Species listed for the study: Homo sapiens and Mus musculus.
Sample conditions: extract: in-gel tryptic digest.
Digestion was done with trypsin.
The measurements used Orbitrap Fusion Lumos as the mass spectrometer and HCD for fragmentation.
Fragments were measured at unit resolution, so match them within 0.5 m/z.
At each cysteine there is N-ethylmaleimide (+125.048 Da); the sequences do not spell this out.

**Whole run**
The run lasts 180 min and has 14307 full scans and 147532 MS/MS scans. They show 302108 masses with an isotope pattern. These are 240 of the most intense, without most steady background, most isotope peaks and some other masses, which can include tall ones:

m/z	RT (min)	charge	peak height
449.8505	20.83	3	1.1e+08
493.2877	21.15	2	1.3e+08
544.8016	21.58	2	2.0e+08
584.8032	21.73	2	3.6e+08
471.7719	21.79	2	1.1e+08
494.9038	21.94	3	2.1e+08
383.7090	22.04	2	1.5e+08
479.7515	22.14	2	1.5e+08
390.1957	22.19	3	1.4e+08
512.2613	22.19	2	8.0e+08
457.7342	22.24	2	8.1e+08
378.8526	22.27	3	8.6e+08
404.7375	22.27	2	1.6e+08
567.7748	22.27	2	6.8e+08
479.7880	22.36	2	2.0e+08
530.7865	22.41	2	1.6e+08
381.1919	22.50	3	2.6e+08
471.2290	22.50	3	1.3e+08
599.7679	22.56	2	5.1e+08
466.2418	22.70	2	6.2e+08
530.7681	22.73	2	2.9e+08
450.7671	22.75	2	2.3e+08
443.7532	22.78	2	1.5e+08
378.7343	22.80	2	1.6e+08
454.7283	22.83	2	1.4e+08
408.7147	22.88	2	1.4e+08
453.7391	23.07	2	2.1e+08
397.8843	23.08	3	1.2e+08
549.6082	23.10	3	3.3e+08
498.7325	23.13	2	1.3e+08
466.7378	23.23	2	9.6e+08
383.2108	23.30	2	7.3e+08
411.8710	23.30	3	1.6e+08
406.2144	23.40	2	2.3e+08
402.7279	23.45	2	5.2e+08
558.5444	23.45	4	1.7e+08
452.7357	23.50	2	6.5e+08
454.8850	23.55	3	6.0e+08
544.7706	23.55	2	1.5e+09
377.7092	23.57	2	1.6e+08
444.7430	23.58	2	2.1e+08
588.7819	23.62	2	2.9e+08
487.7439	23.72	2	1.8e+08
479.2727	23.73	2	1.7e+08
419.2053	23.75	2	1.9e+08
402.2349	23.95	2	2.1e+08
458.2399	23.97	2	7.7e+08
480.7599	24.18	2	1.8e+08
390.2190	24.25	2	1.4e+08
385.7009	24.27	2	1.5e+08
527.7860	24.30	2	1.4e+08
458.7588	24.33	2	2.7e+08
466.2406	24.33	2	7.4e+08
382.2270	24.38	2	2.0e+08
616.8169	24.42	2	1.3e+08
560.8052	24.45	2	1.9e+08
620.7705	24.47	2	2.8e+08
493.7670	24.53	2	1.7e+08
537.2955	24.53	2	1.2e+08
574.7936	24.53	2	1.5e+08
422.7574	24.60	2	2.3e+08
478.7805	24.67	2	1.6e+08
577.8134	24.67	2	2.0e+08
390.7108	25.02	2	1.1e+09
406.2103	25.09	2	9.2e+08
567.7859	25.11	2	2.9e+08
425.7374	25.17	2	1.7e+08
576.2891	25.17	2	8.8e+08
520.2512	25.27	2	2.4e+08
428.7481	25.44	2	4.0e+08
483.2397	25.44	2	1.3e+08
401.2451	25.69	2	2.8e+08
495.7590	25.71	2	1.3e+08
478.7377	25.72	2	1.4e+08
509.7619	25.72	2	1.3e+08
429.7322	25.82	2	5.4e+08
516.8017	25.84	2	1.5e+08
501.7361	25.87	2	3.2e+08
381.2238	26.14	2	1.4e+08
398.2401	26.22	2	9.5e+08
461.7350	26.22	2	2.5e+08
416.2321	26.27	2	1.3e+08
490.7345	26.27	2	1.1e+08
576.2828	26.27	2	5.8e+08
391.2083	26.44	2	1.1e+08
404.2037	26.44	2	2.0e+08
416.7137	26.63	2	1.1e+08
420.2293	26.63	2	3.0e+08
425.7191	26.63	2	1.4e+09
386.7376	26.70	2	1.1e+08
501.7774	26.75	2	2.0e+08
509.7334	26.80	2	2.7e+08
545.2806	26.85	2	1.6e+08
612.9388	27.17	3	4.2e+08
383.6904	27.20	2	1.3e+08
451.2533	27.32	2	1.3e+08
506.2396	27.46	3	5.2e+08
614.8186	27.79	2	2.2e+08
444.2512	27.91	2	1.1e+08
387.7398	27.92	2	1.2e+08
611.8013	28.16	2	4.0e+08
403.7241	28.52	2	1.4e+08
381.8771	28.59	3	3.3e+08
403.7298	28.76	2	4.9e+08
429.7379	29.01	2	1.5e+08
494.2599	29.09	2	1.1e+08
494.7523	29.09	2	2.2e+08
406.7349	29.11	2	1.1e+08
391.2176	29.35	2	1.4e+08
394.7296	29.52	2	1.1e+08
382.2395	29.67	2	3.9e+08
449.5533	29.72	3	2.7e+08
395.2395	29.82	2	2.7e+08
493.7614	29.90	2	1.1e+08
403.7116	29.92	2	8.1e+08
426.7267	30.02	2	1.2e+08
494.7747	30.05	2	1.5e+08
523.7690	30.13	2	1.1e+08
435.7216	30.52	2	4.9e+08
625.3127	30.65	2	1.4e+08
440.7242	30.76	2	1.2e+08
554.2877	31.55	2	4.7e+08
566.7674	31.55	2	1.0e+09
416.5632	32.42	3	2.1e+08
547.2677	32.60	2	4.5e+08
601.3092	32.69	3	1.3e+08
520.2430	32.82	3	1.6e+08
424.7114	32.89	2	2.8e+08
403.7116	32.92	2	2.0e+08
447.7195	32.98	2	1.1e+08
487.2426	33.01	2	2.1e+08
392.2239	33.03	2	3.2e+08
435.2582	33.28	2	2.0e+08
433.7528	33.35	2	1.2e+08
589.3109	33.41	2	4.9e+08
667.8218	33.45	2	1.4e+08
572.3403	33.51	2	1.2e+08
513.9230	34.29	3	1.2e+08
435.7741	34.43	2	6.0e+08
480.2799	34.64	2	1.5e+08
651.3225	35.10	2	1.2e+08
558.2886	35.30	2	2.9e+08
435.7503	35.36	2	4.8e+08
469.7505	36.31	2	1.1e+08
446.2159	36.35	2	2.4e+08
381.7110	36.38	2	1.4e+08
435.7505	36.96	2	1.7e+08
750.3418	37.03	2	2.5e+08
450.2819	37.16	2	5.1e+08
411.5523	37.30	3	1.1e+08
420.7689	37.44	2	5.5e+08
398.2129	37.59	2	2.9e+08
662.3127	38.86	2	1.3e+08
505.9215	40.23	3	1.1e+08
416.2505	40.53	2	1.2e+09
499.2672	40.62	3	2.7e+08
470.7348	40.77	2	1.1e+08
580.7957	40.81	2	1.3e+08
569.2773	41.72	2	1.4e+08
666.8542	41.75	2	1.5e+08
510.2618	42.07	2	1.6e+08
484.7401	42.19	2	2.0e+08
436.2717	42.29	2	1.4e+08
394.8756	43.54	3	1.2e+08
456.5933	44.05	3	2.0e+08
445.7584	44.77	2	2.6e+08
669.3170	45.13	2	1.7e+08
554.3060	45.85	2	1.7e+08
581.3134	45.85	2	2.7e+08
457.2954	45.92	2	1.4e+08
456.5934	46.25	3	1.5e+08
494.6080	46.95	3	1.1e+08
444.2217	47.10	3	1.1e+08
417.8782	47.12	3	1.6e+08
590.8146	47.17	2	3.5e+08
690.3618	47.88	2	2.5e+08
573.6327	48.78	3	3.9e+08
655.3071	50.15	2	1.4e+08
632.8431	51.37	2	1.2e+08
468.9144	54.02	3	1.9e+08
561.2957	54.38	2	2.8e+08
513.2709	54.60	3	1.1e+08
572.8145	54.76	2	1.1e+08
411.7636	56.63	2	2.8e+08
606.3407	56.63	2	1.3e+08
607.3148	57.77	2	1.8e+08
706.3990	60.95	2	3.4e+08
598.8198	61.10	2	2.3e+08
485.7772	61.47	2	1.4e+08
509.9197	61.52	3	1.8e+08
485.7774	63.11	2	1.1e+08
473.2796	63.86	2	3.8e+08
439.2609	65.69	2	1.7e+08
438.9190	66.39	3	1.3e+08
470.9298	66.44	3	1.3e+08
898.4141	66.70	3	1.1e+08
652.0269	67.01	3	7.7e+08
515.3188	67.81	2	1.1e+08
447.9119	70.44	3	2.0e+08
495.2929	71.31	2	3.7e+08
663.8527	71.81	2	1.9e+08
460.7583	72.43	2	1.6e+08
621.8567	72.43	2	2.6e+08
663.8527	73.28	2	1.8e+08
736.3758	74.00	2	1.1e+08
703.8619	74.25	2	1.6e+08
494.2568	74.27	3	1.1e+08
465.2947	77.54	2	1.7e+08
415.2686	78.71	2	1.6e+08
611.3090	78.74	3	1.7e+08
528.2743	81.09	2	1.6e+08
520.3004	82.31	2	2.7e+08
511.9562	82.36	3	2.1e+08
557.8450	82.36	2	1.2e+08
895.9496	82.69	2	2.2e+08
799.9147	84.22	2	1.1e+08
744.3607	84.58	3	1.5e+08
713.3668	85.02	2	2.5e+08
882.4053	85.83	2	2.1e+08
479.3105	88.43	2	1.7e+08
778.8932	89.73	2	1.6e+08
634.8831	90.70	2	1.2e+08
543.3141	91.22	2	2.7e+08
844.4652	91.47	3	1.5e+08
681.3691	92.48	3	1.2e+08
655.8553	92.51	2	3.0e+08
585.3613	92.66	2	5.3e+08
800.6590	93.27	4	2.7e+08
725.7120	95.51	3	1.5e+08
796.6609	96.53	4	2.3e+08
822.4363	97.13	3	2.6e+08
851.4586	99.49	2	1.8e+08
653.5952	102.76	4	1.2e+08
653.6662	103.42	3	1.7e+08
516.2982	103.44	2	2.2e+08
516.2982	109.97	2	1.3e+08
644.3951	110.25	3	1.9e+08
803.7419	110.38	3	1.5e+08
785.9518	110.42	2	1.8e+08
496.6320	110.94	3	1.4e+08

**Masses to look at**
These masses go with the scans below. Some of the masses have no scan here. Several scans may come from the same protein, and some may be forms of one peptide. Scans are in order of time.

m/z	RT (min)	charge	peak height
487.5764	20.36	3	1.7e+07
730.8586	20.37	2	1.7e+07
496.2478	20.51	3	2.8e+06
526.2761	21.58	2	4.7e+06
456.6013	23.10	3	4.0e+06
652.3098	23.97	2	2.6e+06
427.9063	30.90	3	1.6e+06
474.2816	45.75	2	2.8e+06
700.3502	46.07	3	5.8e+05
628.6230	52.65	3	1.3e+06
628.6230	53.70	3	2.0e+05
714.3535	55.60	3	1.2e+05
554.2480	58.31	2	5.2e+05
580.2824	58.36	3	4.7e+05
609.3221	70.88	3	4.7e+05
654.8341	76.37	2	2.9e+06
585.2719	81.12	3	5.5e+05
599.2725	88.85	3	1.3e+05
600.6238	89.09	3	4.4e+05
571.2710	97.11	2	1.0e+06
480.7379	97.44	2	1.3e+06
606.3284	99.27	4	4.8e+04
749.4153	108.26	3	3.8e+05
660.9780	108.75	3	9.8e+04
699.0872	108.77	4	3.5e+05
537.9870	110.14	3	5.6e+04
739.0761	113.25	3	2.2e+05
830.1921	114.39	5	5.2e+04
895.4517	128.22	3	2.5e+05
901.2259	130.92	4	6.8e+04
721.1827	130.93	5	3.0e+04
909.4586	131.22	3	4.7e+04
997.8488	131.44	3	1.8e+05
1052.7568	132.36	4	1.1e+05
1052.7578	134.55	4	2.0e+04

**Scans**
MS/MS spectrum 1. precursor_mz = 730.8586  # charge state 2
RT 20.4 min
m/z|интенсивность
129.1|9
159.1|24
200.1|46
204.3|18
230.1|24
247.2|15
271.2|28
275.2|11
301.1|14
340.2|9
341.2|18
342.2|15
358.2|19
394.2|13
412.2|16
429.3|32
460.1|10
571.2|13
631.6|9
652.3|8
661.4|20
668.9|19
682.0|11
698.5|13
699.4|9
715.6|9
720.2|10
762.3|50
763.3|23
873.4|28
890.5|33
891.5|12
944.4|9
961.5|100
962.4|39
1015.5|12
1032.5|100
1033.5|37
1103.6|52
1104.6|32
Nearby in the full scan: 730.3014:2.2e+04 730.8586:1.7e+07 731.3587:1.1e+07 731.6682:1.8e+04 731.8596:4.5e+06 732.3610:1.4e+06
Peptide call: SAAQAAAQTNSNAAGK
Confidence: confident
From: SERPINE1 mRNA-binding protein 1 (SERBP1, Q8NC51, Homo sapiens)
Fragment matches: 159.1 b2, 204.3 y2, 230.1 b3, 275.2 y3, 340.2 b4-H2O, 341.2 b4-NH3, 358.2 b4, 412.2 b5-NH3, 429.3 b5, 460.1 y5, 571.2 b7, 661.4 y7, 699.4 b8, 762.3 y8, 763.3 y8 iso1, 873.4 y9-NH3, 890.5 y9, 891.5 y9 iso1, 944.4 y10-NH3, 961.5 y10, 962.4 y10 iso1, 1015.5 y11-NH3, 1032.5 y11, 1033.5 y11 iso1, 1103.6 y12, 1104.6 y12 iso1

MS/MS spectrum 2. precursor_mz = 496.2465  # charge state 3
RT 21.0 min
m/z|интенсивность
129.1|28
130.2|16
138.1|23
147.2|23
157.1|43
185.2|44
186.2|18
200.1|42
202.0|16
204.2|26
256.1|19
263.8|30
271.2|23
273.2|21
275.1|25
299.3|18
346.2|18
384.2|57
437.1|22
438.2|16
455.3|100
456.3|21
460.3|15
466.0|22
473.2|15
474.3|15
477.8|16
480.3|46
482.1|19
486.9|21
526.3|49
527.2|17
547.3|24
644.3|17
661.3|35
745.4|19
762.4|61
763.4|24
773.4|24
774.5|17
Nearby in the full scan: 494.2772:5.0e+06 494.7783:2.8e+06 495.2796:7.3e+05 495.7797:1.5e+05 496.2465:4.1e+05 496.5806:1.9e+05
Against scan 1, the neutral mass is about 26.02 Da heavier. Shared peaks include that scan's y2, y3, y5, y7 and y8. Moved by the same mass: that scan's b2 to 185.2, b3 to 256.1, b4 to 384.2, b5 to 455.3.
Peptide call: [Delta:H(2)C(2)]-SAAQAAAQTNSNAAGK
Confidence: probable
From: SERPINE1 mRNA-binding protein 1 (SERBP1, Q8NC51, Homo sapiens)
Fragment matches: 129.1 y1-H2O, 138.1 y3^2, 147.2 y1, 157.1 a2, 185.2 b2, 204.2 y2, 256.1 b3, 275.1 y3, 346.2 y4, 384.2 b4, 455.3 b5, 456.3 b5 iso1, 460.3 y5, 526.3 b6, 527.2 b6 iso1, 547.3 y6, 644.3 y7-NH3, 661.3 y7, 745.4 y8-NH3, 762.4 y8, 763.4 y8 iso1

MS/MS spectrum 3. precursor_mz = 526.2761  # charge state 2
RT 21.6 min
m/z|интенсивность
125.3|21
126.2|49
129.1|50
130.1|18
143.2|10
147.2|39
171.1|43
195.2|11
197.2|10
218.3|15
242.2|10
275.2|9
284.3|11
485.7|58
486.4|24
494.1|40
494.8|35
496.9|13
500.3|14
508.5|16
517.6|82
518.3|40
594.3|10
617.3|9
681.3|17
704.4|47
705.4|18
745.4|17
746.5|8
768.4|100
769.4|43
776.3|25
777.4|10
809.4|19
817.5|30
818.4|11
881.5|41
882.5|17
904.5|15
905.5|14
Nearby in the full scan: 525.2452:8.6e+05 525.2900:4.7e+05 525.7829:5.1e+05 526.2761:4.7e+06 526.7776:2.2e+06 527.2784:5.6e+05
Peptide call: [Acetyl]-KLSSAM[Oxidation]SAAK
Confidence: probable
From: Malate dehydrogenase, cytoplasmic (MDH1, P40925, Homo sapiens)
Fragment matches: 129.1 y1-H2O, 143.2 a1, 147.2 y1, 171.1 b1, 218.3 y2, 284.3 b2, 517.6 prec-H2O^2, 594.3 y6, 681.3 y7, 745.4 b7-H2O, 746.5 b7-H2O iso1, 768.4 y8, 769.4 y8 iso1, 817.5 b8-NH3, 818.4 b8-NH3 iso1, 881.5 y9, 882.5 y9 iso1, 905.5 b9

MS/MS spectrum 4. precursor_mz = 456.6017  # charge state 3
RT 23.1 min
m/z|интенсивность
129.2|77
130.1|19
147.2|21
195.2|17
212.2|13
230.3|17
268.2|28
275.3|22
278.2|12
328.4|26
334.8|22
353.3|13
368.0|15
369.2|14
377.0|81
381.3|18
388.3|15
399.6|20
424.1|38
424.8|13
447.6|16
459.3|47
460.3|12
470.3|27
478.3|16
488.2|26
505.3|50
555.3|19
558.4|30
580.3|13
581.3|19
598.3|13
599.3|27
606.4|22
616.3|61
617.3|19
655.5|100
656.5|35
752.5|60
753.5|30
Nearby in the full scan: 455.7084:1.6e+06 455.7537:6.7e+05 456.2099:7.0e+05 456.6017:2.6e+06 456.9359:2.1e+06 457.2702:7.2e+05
Peptide call: KEETQPPVALKK
Confidence: confident
From: SERPINE1 mRNA-binding protein 1 (SERBP1, Q8NC51, Homo sapiens)
Fragment matches: 129.2 y1-H2O, 147.2 y1, 230.3 y4^2 or a2, 275.3 y2, 328.4 y6^2, 377.0 y7^2, 388.3 y3, 459.3 y4, 460.3 y4 iso1, 470.3 b4-H2O, 488.2 b4, 558.4 y5, 598.3 b5-H2O, 599.3 b5-NH3, 616.3 b5, 617.3 b5 iso1, 655.5 y6, 656.5 y6 iso1, 752.5 y7, 753.5 y7 iso1

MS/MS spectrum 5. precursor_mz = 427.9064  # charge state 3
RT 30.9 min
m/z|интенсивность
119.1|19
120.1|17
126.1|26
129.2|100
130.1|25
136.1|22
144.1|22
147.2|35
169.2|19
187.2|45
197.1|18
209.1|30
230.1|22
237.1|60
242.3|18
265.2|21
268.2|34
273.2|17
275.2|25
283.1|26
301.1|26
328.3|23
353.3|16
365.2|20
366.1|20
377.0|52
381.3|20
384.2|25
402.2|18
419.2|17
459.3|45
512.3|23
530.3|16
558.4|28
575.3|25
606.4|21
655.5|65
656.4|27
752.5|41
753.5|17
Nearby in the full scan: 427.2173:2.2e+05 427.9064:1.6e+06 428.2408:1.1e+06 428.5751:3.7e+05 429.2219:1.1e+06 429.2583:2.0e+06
Against scan 4, the neutral mass is about 86.09 Da lighter. Shared peaks include scan 4's y1, y2, y4, y5, y6, y6^2, y7 and y7^2. Moved by the same mass: that scan's b4 to 402.2 (b3 here), b5 to 530.3 (b4 here).
Peptide call: [Acetyl]-EETQPPVALKK
Confidence: probable
From: SERPINE1 mRNA-binding protein 1 (SERBP1, Q8NC51, Homo sapiens)
Fragment matches: 129.2 y1-H2O, 144.1 a1, 147.2 y1, 187.2 y5^3, 273.2 a2, 275.2 y2, 283.1 b2-H2O, 301.1 b2, 328.3 y6^2, 377.0 y7^2, 384.2 b3-H2O, 402.2 b3, 459.3 y4, 530.3 b4, 558.4 y5, 655.5 y6, 656.4 y6 iso1, 752.5 y7, 753.5 y7 iso1

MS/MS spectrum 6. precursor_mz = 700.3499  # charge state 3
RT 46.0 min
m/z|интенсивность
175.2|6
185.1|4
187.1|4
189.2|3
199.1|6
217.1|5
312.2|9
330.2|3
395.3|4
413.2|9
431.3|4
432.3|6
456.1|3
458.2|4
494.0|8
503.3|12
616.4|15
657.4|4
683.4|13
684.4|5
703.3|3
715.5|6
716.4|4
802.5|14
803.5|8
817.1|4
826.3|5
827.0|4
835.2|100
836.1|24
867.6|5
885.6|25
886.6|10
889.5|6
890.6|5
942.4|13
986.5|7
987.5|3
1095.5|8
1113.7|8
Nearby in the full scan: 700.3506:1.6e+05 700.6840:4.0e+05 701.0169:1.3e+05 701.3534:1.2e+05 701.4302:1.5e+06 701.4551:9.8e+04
Peptide call: ESLTPGREENPSSVLAQER
Confidence: confident
From: Glucocorticoid receptor (NR3C1, P04150, Homo sapiens)
Fragment matches: 175.2 y1, 189.2 a2, 199.1 b2-H2O, 217.1 b2, 312.2 b3-H2O, 330.2 b3, 413.2 b4-H2O, 431.3 b4, 432.3 y3, 494.0 y9^2, 503.3 y4, 616.4 y5, 715.5 y6, 802.5 y7, 803.5 y7 iso1, 835.2 y15^2, 885.6 y16^2, 942.4 y17^2, 986.5 y9, 987.5 y9 iso1, 1095.5 b10-H2O, 1113.7 b10

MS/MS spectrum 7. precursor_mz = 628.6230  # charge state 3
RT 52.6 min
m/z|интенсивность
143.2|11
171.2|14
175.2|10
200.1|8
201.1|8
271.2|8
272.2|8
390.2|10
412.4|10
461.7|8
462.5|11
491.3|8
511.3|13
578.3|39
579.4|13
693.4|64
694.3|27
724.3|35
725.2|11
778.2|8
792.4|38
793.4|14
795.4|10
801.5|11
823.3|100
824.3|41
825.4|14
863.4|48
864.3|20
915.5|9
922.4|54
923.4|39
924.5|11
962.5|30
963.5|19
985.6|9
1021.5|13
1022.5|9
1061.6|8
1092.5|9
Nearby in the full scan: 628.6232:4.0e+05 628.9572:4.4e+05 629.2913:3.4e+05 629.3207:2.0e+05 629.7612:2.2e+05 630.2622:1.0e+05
Peptide call: CHEDNVVVAVDSTTNR
Confidence: confident
From: Translation initiation factor eIF2B subunit epsilon (EIF2B5, Q13144, Homo sapiens)
Fragment matches: 175.2 y1, 201.1 a1, 271.2 y2-H2O, 272.2 y2-NH3, 390.2 y3, 412.4 b6^2, 461.7 b7^2, 491.3 y4, 511.3 b8^2, 578.3 y5, 579.4 y5 iso1, 693.4 y6, 694.3 y6 iso1, 724.3 b5, 725.2 b5 iso1, 792.4 y7, 793.4 y7 iso1, 795.4 a6, 823.3 b6, 824.3 b6 iso1, 863.4 y8, 864.3 y8 iso1, 922.4 b7, 923.4 b7 iso1, 962.5 y9, 963.5 y9 iso1, 1021.5 b8, 1022.5 b8 iso1, 1061.6 y10, 1092.5 b9

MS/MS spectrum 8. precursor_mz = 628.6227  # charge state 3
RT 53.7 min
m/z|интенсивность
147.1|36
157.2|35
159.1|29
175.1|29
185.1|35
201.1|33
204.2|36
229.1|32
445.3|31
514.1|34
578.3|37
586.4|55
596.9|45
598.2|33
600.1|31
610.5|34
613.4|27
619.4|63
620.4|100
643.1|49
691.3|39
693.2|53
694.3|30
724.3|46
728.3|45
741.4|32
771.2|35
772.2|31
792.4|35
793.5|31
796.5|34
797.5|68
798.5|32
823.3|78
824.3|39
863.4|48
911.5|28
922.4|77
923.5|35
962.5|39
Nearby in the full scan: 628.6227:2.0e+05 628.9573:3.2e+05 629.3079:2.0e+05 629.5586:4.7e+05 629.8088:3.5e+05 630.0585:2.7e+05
The same precursor as scan 7. Recurring here: scan 7's b6, b7, y1, y5, y6, y7, y8 and y9.
Peptide call: CHEDNVVVAVDSTTNR
Confidence: confident
From: Translation initiation factor eIF2B subunit epsilon (EIF2B5, Q13144, Homo sapiens)
Fragment matches: 175.1 y1, 201.1 a1, 578.3 y5, 693.2 y6, 694.3 y6 iso1, 724.3 b5, 792.4 y7, 823.3 b6, 824.3 b6 iso1, 863.4 y8, 922.4 b7, 923.5 b7 iso1, 962.5 y9

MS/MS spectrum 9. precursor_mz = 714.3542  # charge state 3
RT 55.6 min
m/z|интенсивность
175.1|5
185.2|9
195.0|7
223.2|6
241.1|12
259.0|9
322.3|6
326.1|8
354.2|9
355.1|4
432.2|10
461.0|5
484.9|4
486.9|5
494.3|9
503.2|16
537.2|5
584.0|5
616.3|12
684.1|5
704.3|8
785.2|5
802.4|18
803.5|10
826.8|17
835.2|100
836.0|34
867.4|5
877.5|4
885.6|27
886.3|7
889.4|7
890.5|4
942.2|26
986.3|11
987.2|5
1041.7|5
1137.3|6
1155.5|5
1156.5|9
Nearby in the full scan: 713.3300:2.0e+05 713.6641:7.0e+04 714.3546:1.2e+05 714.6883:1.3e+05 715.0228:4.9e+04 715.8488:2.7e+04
Compared with scan 6, this peptide measures about 42.01 Da heavier. The peaks in common include that scan's y3, y4, y5, y7, y9^2, y15^2, y16^2 and y17^2. Shifted by that mass: scan 6's b2 to 259.0, b10 to 1155.5.
Peptide call: [Acetyl]-ESLTPGREENPSSVLAQER
Confidence: likely
From: Glucocorticoid receptor (NR3C1, P04150, Homo sapiens), if the peptide is right
Fragment matches: 175.1 y1, 241.1 b2-H2O, 259.0 b2, 354.2 b3-H2O, 432.2 y3, 484.9 y9-H2O^2, 494.3 y9^2, 503.2 y4, 616.3 y5, 802.4 y7, 803.5 y7 iso1, 835.2 y15^2, 885.6 y16^2, 889.4 y8, 890.5 y8 iso1, 942.2 y17^2, 1155.5 b10

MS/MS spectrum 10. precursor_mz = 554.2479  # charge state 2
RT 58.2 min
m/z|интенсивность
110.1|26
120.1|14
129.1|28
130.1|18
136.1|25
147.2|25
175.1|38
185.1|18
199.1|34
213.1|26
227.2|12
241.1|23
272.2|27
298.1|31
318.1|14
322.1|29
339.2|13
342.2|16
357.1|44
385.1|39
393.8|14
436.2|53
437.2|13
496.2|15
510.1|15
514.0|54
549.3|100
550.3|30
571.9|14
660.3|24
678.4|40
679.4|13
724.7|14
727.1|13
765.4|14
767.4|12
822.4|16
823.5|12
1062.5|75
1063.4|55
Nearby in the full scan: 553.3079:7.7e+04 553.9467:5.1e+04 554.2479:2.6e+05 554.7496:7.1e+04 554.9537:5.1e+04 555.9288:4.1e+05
Peptide call: CGGSELNFR
Confidence: confident
From: WD repeat-containing protein 75 (WDR75, Q8IWA0, Homo sapiens)
Fragment matches: 120.1 imm. F, 175.1 y1, 322.1 y2, 436.2 y3, 437.2 y3 iso1, 549.3 y4, 550.3 y4 iso1, 660.3 y5-H2O, 678.4 y5, 679.4 y5 iso1, 765.4 y6, 822.4 y7

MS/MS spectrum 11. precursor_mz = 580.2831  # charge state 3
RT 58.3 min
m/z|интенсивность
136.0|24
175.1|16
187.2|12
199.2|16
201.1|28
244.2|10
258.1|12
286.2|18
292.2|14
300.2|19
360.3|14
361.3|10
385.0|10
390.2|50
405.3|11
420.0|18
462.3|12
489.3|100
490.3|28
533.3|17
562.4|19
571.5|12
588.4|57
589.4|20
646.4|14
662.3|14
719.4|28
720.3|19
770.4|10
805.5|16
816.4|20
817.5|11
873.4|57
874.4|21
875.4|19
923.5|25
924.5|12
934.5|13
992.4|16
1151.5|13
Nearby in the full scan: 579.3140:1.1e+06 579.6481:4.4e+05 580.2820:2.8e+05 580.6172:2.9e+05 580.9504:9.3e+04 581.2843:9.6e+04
Peptide call: PGHLQEGFGCVVTNR
Confidence: confident
From: SERPINE1 mRNA-binding protein 1 (SERBP1, Q8NC51, Homo sapiens)
Fragment matches: 175.1 y1, 292.2 b3, 360.3 b7^2, 390.2 y3, 405.3 b4, 462.3 b9^2, 489.3 y4, 490.3 y4 iso1, 533.3 b5, 588.4 y5, 589.4 y5 iso1, 662.3 b6, 719.4 b7, 816.4 y6, 817.5 y6 iso1, 873.4 y7, 874.4 y7 iso1, 923.5 b9, 924.5 b9 iso1, 1151.5 b10

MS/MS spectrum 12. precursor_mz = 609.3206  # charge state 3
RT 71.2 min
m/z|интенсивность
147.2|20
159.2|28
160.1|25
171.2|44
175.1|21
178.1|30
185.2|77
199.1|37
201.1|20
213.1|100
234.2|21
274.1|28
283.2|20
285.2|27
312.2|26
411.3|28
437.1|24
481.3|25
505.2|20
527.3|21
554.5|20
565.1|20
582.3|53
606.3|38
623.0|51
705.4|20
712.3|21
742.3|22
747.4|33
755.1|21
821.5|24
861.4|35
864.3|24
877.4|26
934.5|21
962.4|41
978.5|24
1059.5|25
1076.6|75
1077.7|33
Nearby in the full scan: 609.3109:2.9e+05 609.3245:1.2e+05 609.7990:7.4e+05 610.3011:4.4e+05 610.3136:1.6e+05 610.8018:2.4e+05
Peptide call: VIVVGNPANTNCLTASK
Confidence: confident
From: Malate dehydrogenase, cytoplasmic (MDH1, P40925, Homo sapiens)
Fragment matches: 147.2 y1, 185.2 a2, 213.1 b2, 234.2 y2, 312.2 b3, 411.3 b4, 582.3 b6, 623.0 y11^2, 747.4 y6, 861.4 y7, 864.3 y16^2, 962.4 y8, 1059.5 y9-NH3, 1076.6 y9, 1077.7 y9 iso1

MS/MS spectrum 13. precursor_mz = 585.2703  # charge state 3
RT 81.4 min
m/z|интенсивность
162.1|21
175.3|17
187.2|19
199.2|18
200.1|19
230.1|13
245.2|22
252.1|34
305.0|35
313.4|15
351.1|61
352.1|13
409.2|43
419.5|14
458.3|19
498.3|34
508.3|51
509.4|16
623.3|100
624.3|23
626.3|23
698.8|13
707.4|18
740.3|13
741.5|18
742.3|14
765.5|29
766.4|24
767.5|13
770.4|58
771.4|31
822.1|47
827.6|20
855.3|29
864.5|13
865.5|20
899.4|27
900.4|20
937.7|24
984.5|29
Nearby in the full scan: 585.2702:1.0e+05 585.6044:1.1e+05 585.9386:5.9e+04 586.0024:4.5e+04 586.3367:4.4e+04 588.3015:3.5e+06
Peptide call: HNVFQNDEFDVFSR
Confidence: confident
From: Activating signal cointegrator 1 complex subunit 2 (ASCC2, Q9H1I8, Homo sapiens)
Fragment matches: 175.3 y1, 245.2 y2-NH3, 252.1 b2, 351.1 b3, 352.1 b3 iso1, 409.2 y3, 498.3 b4, 508.3 y4, 509.4 y4 iso1, 623.3 y5, 624.3 y5 iso1, 626.3 b5, 740.3 b6, 770.4 y6, 771.4 y6 iso1, 855.3 b7, 899.4 y7, 900.4 y7 iso1, 984.5 b8

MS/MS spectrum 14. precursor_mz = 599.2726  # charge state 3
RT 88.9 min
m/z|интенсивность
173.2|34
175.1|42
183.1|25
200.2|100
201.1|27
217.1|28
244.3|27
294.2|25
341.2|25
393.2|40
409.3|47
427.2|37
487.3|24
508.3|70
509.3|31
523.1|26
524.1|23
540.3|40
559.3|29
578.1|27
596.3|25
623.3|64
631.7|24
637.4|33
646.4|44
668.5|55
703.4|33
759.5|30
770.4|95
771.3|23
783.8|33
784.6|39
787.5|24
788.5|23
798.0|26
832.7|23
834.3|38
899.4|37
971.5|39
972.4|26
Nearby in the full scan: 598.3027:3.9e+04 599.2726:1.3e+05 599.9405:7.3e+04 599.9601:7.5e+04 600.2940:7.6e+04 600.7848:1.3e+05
Relative to scan 13, this peptide measures about 42.01 Da heavier. The peaks in common include scan 13's y1, y3, y4, y5, y6 and y7. Shifted by that mass: scan 13's b2 to 294.2, b3 to 393.2, b4 to 540.3, b5 to 668.5.
Peptide call: [Acetyl]-HNVFQNDEFDVFSR
Confidence: probable
From: Activating signal cointegrator 1 complex subunit 2 (ASCC2, Q9H1I8, Homo sapiens)
Fragment matches: 175.1 y1, 294.2 b2, 393.2 b3, 409.3 y3, 508.3 y4, 509.3 y4 iso1, 540.3 b4, 623.3 y5, 668.5 b5, 770.4 y6, 771.3 y6 iso1, 899.4 y7

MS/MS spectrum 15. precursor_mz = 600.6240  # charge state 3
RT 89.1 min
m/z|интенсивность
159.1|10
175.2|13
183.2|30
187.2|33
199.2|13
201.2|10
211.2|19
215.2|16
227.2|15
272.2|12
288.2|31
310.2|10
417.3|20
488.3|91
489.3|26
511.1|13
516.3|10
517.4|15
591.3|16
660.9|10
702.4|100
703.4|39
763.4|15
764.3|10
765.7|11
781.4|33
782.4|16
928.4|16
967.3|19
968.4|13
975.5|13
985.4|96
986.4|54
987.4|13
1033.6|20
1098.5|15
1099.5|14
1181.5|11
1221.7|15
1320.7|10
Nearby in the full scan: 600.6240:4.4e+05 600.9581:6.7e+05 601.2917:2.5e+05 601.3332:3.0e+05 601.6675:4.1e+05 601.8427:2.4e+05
Peptide call: no peptide assigned

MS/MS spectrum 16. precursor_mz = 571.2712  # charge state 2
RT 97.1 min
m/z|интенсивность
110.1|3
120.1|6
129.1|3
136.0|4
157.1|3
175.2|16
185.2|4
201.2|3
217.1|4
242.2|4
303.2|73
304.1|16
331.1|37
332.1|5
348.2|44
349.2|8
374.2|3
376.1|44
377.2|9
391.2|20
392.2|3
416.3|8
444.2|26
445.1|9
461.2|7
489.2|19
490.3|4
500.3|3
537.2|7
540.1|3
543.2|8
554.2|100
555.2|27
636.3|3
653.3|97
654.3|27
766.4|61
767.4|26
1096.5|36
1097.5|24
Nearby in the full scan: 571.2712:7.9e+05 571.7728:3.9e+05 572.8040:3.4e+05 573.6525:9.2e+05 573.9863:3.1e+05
Peptide call: CFLVYSER
Confidence: confident
From: Isoform 2 of Ribonucleoprotein PTB-binding 1 (RAVER1, Q8IY67-2, Homo sapiens) (or a close relative)
Fragment matches: 120.1 imm. F, 136.0 imm. Y, 157.1 y1-H2O, 175.2 y1, 201.2 a1, 348.2 a2, 374.2 y3-NH3, 376.1 b2, 377.2 b2 iso1, 391.2 y3, 392.2 y3 iso1, 461.2 a3, 489.2 b3, 490.3 b3 iso1, 537.2 y4-NH3, 554.2 y4, 555.2 y4 iso1, 636.3 y5-NH3, 653.3 y5, 654.3 y5 iso1, 766.4 y6, 767.4 y6 iso1

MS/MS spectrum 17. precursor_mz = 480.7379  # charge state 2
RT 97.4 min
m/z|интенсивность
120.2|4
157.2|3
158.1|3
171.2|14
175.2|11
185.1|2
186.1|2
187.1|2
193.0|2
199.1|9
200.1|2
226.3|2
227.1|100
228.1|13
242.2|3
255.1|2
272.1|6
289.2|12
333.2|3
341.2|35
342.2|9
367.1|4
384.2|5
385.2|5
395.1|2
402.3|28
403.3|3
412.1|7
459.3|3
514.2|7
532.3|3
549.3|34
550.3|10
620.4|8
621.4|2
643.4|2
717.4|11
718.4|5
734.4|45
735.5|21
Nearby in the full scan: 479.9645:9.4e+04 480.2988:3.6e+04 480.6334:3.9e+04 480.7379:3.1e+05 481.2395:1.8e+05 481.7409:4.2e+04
Peptide call: no peptide assigned

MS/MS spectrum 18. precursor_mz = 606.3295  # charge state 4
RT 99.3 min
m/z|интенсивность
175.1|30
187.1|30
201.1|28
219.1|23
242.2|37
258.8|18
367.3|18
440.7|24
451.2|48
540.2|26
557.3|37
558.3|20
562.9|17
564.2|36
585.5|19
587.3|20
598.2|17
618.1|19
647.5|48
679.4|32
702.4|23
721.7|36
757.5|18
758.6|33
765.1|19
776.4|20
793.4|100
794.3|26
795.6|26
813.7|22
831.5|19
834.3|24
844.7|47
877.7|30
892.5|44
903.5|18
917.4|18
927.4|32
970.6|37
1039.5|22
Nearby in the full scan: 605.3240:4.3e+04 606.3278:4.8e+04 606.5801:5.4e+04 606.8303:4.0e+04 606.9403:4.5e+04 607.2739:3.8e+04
Peptide call: LQQLSVSATHLADKVEEAVLDR
Confidence: probable
From: Protein moonraker (KIAA0753, Q2KHM9, Homo sapiens)
Fragment matches: 175.1 y1, 242.2 b2, 585.5 y16^3, 587.3 y10^2, 647.5 y18^3, 679.4 y12^2, 702.4 y6, 831.5 y7, 834.3 y15^2, 877.7 y16^2, 927.4 y17^2, 970.6 y18^2

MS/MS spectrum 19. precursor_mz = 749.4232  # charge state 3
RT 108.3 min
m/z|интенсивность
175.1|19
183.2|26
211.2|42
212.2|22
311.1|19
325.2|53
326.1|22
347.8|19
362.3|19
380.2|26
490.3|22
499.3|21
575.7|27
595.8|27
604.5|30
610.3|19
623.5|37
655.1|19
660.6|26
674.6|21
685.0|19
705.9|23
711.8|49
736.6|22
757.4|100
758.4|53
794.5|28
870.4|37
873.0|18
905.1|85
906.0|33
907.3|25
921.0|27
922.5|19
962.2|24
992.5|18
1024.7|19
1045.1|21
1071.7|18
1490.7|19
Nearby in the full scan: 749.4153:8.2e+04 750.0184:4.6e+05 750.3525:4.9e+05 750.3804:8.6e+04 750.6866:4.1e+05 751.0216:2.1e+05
Peptide call: IPLNPYLN[Deamidated]LHSLLPASNLAGK
Confidence: possible
Lower-ranked matches: IPLN[Deamidated]PYLNLHSLLPASNLAGK (unlikely)
From: Isoform 2 of Ribonucleoprotein PTB-binding 1 (RAVER1, Q8IY67-2, Homo sapiens), if the peptide is right
Fragment matches for the leading candidate: 183.2 a2, 211.2 b2, 604.5 y12^2, 623.5 b11-H2O^2, 660.6 y7, 711.8 y20^3, 736.6 b13-H2O^2, 757.4 y8, 758.4 y8 iso1, 870.4 y9, 873.0 b16^2, 905.1 y17^2, 921.0 b17-H2O^2, 962.2 y18^2

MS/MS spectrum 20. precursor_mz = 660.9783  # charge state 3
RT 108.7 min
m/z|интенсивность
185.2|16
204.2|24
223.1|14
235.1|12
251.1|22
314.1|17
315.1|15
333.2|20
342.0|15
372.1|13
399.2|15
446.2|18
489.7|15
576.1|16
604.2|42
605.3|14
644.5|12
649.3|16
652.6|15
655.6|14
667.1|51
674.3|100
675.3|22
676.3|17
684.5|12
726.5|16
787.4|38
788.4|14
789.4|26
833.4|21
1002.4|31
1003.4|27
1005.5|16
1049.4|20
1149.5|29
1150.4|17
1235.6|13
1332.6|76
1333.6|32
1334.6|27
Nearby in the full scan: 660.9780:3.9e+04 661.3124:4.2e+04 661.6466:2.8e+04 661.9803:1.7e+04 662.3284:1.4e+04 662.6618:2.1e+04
Peptide call: CGILHPGEDFLCLEGK
Confidence: likely
Lower-ranked matches: CGIIHPGEDFLCLEGK (unlikely)
From: Plasma membrane calcium-transporting ATPase 1 (ATP2B1, P20020, Homo sapiens) (or a close relative)
Fragment matches for the leading candidate: 204.2 y2, 333.2 y3, 399.2 b3, 446.2 y4, 649.3 b5, 667.1 y11^2, 674.3 y5, 675.3 y5 iso1, 726.5 y12-H2O^2, 787.4 y6, 788.4 y6 iso1, 1049.4 y8, 1235.6 y10, 1332.6 y11, 1333.6 y11 iso1

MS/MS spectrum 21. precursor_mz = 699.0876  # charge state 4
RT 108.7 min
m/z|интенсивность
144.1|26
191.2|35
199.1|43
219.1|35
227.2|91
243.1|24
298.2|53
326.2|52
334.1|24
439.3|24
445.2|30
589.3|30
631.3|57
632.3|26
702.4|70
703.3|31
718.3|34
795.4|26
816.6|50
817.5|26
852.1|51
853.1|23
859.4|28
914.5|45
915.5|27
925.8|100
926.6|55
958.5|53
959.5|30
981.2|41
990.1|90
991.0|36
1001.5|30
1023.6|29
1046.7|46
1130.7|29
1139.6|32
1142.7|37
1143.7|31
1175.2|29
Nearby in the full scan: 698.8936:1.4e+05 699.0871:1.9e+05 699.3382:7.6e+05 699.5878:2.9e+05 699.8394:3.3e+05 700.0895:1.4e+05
Peptide call: [Acetyl]-LAAFADALEFADEEKESPVEFTGHK
Confidence: likely
From: Polynucleotide 5'-hydroxyl-kinase NOL9 (NOL9, Q5SY16, Homo sapiens), if the peptide is right
Fragment matches: 199.1 a2, 227.2 b2, 298.2 b3, 445.2 b4, 589.3 y5, 631.3 b6, 632.3 b6 iso1, 702.4 b7, 703.3 b7 iso1, 718.3 y6, 816.6 y14^2, 852.1 y15^2, 914.5 y8, 915.5 y8 iso1, 925.8 y16^2, 990.1 y17^2, 1001.5 y9, 1046.7 y18^2, 1130.7 y10, 1139.6 y20^2, 1175.2 y21^2

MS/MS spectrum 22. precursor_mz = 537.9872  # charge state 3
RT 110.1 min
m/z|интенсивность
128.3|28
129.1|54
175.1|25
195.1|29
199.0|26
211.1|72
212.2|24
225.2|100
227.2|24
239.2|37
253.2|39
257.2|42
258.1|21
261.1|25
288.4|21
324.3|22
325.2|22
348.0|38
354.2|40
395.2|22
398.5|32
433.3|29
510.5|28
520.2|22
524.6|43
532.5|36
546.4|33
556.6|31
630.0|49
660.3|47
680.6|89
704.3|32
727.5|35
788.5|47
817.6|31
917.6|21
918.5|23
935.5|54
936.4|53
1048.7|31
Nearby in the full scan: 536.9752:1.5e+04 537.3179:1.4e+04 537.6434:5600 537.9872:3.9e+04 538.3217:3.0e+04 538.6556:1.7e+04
Peptide call: [Delta:H(2)C(2)]-ILTPIIFKEENLR
Confidence: probable
From: Small ribosomal subunit protein mS22 (MRPS22, P82650, Homo sapiens)
Fragment matches: 175.1 y1, 225.2 a2, 253.2 b2, 288.4 y2, 354.2 b3, 395.2 y6^2, 433.3 b4-H2O, 524.6 y8^2, 546.4 b5-H2O, 630.0 y10^2, 660.3 y5, 680.6 y11^2, 788.5 y6, 918.5 y7-NH3, 935.5 y7, 1048.7 y8

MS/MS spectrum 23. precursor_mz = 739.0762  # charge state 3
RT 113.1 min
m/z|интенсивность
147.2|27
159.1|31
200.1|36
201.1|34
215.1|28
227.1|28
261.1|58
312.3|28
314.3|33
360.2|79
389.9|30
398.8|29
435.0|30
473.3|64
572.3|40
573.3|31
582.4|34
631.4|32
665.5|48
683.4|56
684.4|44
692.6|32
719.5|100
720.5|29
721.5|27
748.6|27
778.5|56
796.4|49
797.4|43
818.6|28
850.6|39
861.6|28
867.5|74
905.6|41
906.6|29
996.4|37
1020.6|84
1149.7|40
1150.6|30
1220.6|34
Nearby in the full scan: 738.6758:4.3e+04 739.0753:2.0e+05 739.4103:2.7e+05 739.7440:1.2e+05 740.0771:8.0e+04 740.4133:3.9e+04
Peptide call: LHALFTLAQAEDSVFVIVNK
Confidence: confident
From: WD repeat-containing protein 75 (WDR75, Q8IWA0, Homo sapiens)
Fragment matches: 147.2 y1, 261.1 y2, 360.2 y3, 389.9 b7-H2O^2, 398.8 b7^2, 473.3 y4, 572.3 y5, 582.4 b5, 683.4 b6, 719.5 y6, 720.5 y6 iso1, 796.4 b7, 818.6 y7, 867.5 b8, 905.6 y8, 906.6 y8 iso1, 1020.6 y9, 1149.7 y10, 1150.6 y10 iso1, 1220.6 y11

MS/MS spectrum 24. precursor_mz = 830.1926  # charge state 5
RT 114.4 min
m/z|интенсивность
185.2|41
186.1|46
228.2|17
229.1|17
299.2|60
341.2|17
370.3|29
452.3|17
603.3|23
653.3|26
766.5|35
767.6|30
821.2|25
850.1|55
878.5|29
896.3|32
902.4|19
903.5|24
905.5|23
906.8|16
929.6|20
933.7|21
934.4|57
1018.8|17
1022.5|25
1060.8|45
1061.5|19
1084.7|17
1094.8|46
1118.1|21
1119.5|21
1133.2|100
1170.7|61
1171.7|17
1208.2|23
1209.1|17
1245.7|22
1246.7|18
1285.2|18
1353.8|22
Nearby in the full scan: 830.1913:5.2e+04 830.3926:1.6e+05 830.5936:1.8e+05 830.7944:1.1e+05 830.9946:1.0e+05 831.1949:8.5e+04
Peptide call: LANVQLLDTDGGFVHSDGAISCHDMFDFLHLTGGGYAK
Confidence: probable
From: Platelet-activating factor acetylhydrolase IB subunit alpha2 (PAFAH1B2, P68402, Homo sapiens)
Fragment matches: 185.2 b2, 299.2 b3, 370.3 a4, 452.3 y9^2, 653.3 y7, 766.5 y8, 902.4 y24^3 or b25-H2O^3, 903.5 y9, 1022.5 y28^3, 1060.8 y29^3, 1119.5 y19^2, 1208.2 y33^3

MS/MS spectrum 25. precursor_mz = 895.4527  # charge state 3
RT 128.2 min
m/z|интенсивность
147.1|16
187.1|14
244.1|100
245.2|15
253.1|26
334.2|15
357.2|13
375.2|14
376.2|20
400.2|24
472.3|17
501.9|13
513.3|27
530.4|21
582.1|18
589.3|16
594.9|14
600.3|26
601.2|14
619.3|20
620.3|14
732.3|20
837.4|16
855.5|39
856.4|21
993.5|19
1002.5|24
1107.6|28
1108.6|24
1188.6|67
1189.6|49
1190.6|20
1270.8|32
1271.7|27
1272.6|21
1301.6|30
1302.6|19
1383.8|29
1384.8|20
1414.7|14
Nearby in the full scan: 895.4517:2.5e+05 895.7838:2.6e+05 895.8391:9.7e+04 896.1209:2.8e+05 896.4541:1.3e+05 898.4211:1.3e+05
Peptide call: DHFISPSAFGEILYNNFLFDIPK
Confidence: confident
From: Activating signal cointegrator 1 complex subunit 2 (ASCC2, Q9H1I8, Homo sapiens)
Fragment matches: 147.1 y1, 244.1 y2, 253.1 b2, 357.2 y3, 400.2 b3, 472.3 y4, 501.9 b9^2, 513.3 b4, 530.4 b10^2, 594.9 b11^2, 600.3 b5, 601.2 b5 iso1, 619.3 y5, 732.3 y6, 837.4 b8-H2O or b15-H2O^2, 855.5 b8, 856.4 b8 iso1, 993.5 y8, 1002.5 b9, 1107.6 y9, 1108.6 y9 iso1, 1188.6 b11, 1189.6 b11 iso1, 1270.8 y10, 1271.7 y10 iso1, 1301.6 b12, 1302.6 b12 iso1, 1383.8 y11, 1384.8 y11 iso1, 1414.7 b13

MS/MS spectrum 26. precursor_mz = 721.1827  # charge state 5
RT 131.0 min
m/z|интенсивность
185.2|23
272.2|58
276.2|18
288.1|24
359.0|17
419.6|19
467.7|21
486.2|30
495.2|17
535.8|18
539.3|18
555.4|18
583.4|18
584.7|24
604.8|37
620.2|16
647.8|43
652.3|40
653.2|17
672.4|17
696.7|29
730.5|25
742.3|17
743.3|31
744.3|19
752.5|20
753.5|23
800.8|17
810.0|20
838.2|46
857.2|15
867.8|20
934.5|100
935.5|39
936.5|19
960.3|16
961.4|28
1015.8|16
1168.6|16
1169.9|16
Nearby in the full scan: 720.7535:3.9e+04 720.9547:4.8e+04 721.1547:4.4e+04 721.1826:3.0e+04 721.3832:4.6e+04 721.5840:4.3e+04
Peptide call: LPENVVAMSNLSEAVQDADLLVFVIPHQFIHR
Confidence: probable
From: Glycerol-3-phosphate dehydrogenase 1-like protein (GPD1L, Q8N335, Homo sapiens)
Fragment matches: 467.7 y7^2, 647.8 y10^2, 652.3 b6, 653.2 b6 iso1, 753.5 y12^2, 810.0 y13^2, 867.8 y14^2, 934.5 y7, 935.5 y7 iso1, 1168.6 b11

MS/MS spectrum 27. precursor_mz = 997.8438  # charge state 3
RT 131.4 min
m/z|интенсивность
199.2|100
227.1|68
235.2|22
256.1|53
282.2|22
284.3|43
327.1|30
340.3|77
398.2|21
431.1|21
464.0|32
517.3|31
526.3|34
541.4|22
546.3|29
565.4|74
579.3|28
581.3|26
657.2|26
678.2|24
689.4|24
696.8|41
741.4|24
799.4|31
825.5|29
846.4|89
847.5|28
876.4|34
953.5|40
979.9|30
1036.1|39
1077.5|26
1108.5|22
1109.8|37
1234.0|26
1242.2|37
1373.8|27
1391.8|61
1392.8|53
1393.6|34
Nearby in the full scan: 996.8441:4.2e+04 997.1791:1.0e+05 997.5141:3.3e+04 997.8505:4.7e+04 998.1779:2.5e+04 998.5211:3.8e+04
Peptide call: ELPAHMQFQRTDFNIDAKIHAEIHK at M+2
Confidence: possible
From: Cilia- and flagella-associated protein 44 (Cfap44, E9Q5M6, Mus musculus), if the peptide is right
Fragment matches: 199.2 y3^2, 284.3 y2, 340.3 b3, 464.0 y12^3, 526.3 y4, 579.3 y5-H2O or y15-NH3^3, 581.3 y10^2, 876.4 y15^2

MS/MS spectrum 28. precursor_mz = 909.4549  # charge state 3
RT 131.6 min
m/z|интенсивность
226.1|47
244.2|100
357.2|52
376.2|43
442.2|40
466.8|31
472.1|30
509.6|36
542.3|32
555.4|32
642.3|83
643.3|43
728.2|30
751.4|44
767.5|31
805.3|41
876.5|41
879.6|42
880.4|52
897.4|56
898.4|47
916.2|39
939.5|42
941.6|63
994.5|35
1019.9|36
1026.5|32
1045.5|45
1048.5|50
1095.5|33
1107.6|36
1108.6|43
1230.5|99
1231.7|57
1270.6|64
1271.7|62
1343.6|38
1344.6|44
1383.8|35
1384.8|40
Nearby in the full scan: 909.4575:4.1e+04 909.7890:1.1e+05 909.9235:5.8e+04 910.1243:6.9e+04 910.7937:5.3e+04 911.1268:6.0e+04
Against scan 25, this peptide measures about 42.01 Da heavier. The peaks in common include that scan's y2, y3, y9, y10 and y11. Shifted by that mass: scan 25's b3 to 442.2, b4 to 555.4, b5 to 642.3, b8 to 897.4, b11 to 1230.5.
Peptide call: [Acetyl]-DHFISPSAFGEILYNNFLFDIPK
Confidence: likely
From: Activating signal cointegrator 1 complex subunit 2 (ASCC2, Q9H1I8, Homo sapiens), if the peptide is right
Fragment matches: 226.1 y2-H2O, 244.2 y2, 357.2 y3, 442.2 b3, 555.4 b4, 642.3 b5, 643.3 b5 iso1, 879.6 y7, 897.4 b8, 994.5 y17^2, 1107.6 y9, 1230.5 b11, 1270.6 y10, 1271.7 y10 iso1, 1343.6 b12, 1383.8 y11

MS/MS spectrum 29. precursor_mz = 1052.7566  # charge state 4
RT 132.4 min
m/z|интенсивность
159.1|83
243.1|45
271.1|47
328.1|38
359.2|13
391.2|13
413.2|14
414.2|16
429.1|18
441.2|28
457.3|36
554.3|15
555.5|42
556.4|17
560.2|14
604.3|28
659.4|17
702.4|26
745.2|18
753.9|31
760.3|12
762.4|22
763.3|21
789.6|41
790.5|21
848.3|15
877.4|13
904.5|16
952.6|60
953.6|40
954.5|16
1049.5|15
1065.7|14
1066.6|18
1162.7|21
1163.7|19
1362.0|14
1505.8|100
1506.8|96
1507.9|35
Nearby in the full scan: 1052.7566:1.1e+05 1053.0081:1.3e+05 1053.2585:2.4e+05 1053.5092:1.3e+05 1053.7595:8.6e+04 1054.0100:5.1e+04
Peptide call: [Acetyl]-DIWFGTPEGEFVSM[Oxidation]GVISDGNSYGVPDDLLYSFPVVIK
Confidence: possible
From: Malate dehydrogenase, cytoplasmic (MDH1, P40925, Homo sapiens), if the peptide is right
Fragment matches: 159.1 imm. W, 243.1 a2, 271.1 b2, 359.2 y3, 457.3 b3, 555.5 y5, 556.4 y5 iso1, 604.3 b4, 702.4 y6, 762.4 b6, 789.6 y7, 790.5 y7 iso1, 952.6 y8, 953.6 y8 iso1, 1065.7 y9, 1505.8 y13, 1506.8 y13 iso1

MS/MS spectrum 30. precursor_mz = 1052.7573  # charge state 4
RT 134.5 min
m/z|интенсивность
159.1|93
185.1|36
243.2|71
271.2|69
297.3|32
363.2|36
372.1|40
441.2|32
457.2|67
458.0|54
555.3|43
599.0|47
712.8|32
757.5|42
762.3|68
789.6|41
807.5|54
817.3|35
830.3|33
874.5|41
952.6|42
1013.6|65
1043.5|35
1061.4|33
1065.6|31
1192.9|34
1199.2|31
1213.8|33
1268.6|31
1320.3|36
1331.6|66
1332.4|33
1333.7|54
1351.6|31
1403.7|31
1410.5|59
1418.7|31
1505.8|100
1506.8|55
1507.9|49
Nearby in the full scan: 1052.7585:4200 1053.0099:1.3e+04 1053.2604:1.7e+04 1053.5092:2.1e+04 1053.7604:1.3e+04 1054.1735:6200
Peptide call: [Acetyl]-DIWFGTPEGEFVSM[Oxidation]GVISDGNSYGVPDDLLYSFPVVIK
Confidence: possible
From: Malate dehydrogenase, cytoplasmic (MDH1, P40925, Homo sapiens), if the peptide is right
Fragment matches: 159.1 imm. W, 243.2 a2, 271.2 b2, 457.2 b3, 555.3 y5, 762.3 b6, 789.6 y7, 952.6 y8, 1013.6 y18^2, 1065.6 y9, 1192.9 b22^2, 1351.6 y25^2, 1505.8 y13, 1506.8 y13 iso1

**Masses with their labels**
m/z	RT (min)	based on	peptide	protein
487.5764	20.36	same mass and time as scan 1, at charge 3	SAAQAAAQTNSNAAGK	SERBP1
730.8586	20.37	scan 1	SAAQAAAQTNSNAAGK	SERBP1
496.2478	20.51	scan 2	[Delta:H(2)C(2)]-SAAQAAAQTNSNAAGK	SERBP1
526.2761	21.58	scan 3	[Acetyl]-KLSSAM[Oxidation]SAAK	MDH1
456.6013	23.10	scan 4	KEETQPPVALKK	SERBP1
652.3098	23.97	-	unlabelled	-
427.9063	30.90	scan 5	[Acetyl]-EETQPPVALKK	SERBP1
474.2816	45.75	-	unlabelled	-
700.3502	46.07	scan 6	ESLTPGREENPSSVLAQER	NR3C1
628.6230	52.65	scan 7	CHEDNVVVAVDSTTNR	EIF2B5
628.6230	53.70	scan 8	CHEDNVVVAVDSTTNR	EIF2B5
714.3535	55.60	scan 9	[Acetyl]-ESLTPGREENPSSVLAQER (uncertain)	NR3C1, if the peptide is right
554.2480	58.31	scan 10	CGGSELNFR	WDR75
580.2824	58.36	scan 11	PGHLQEGFGCVVTNR	SERBP1
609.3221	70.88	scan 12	VIVVGNPANTNCLTASK	MDH1
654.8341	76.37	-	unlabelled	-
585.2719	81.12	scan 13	HNVFQNDEFDVFSR	ASCC2
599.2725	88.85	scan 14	[Acetyl]-HNVFQNDEFDVFSR	ASCC2
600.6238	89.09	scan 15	unlabelled	-
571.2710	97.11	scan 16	CFLVYSER	RAVER1 (or a close relative)
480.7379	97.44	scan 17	unlabelled	-
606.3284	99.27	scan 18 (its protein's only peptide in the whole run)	LQQLSVSATHLADKVEEAVLDR	KIAA0753 (rests on one peptide)
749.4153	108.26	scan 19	IPLNPYLN[Deamidated]LHSLLPASNLAGK (uncertain)	RAVER1, if the peptide is right
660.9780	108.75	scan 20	CGILHPGEDFLCLEGK (I or L uncertain)	ATP2B1 (or a close relative)
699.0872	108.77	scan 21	[Acetyl]-LAAFADALEFADEEKESPVEFTGHK (uncertain)	NOL9, if the peptide is right
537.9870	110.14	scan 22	[Delta:H(2)C(2)]-ILTPIIFKEENLR	MRPS22
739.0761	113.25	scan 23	LHALFTLAQAEDSVFVIVNK	WDR75
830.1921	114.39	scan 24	LANVQLLDTDGGFVHSDGAISCHDMFDFLHLTGGGYAK	PAFAH1B2
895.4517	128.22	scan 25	DHFISPSAFGEILYNNFLFDIPK	ASCC2
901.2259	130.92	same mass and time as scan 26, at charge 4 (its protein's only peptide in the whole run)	LPENVVAMSNLSEAVQDADLLVFVIPHQFIHR	GPD1L (rests on one peptide)
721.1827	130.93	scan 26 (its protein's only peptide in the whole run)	LPENVVAMSNLSEAVQDADLLVFVIPHQFIHR	GPD1L (rests on one peptide)
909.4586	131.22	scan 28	[Acetyl]-DHFISPSAFGEILYNNFLFDIPK (uncertain)	ASCC2, if the peptide is right
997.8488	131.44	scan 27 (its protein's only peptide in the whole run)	ELPAHMQFQRTDFNIDAKIHAEIHK at M+2 (uncertain)	Cfap44, if the peptide is right (rests on one peptide)
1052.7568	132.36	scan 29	[Acetyl]-DIWFGTPEGEFVSM[Oxidation]GVISDGNSYGVPDDLLYSFPVVIK (only a guess)	MDH1, if the peptide is right
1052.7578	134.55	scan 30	[Acetyl]-DIWFGTPEGEFVSM[Oxidation]GVISDGNSYGVPDDLLYSFPVVIK (only a guess)	MDH1, if the peptide is right

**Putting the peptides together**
- Scans 1, 2, 4, 5 and 11: 4 peptides of SERPINE1 mRNA-binding protein 1 (SERBP1, Q8NC51, Homo sapiens). These scans cover residues 2-16, 53-68 and 92-103 of its 408 residues.
- Scans 3 and 12: 2 peptides of Malate dehydrogenase, cytoplasmic (MDH1, P40925, Homo sapiens). These scans cover residues 126-142 and 239-248 of its 334 residues. Scans 29 and 30 may belong here too.
- Scans 10 and 23: 2 peptides of WD repeat-containing protein 75 (WDR75, Q8IWA0, Homo sapiens). These scans cover residues 12-20 and 102-121 of its 830 residues.
- Scans 13, 14 and 25: 2 peptides of Activating signal cointegrator 1 complex subunit 2 (ASCC2, Q9H1I8, Homo sapiens). These scans cover residues 138-160 and 537-550 of its 757 residues. Scan 28 may belong here too.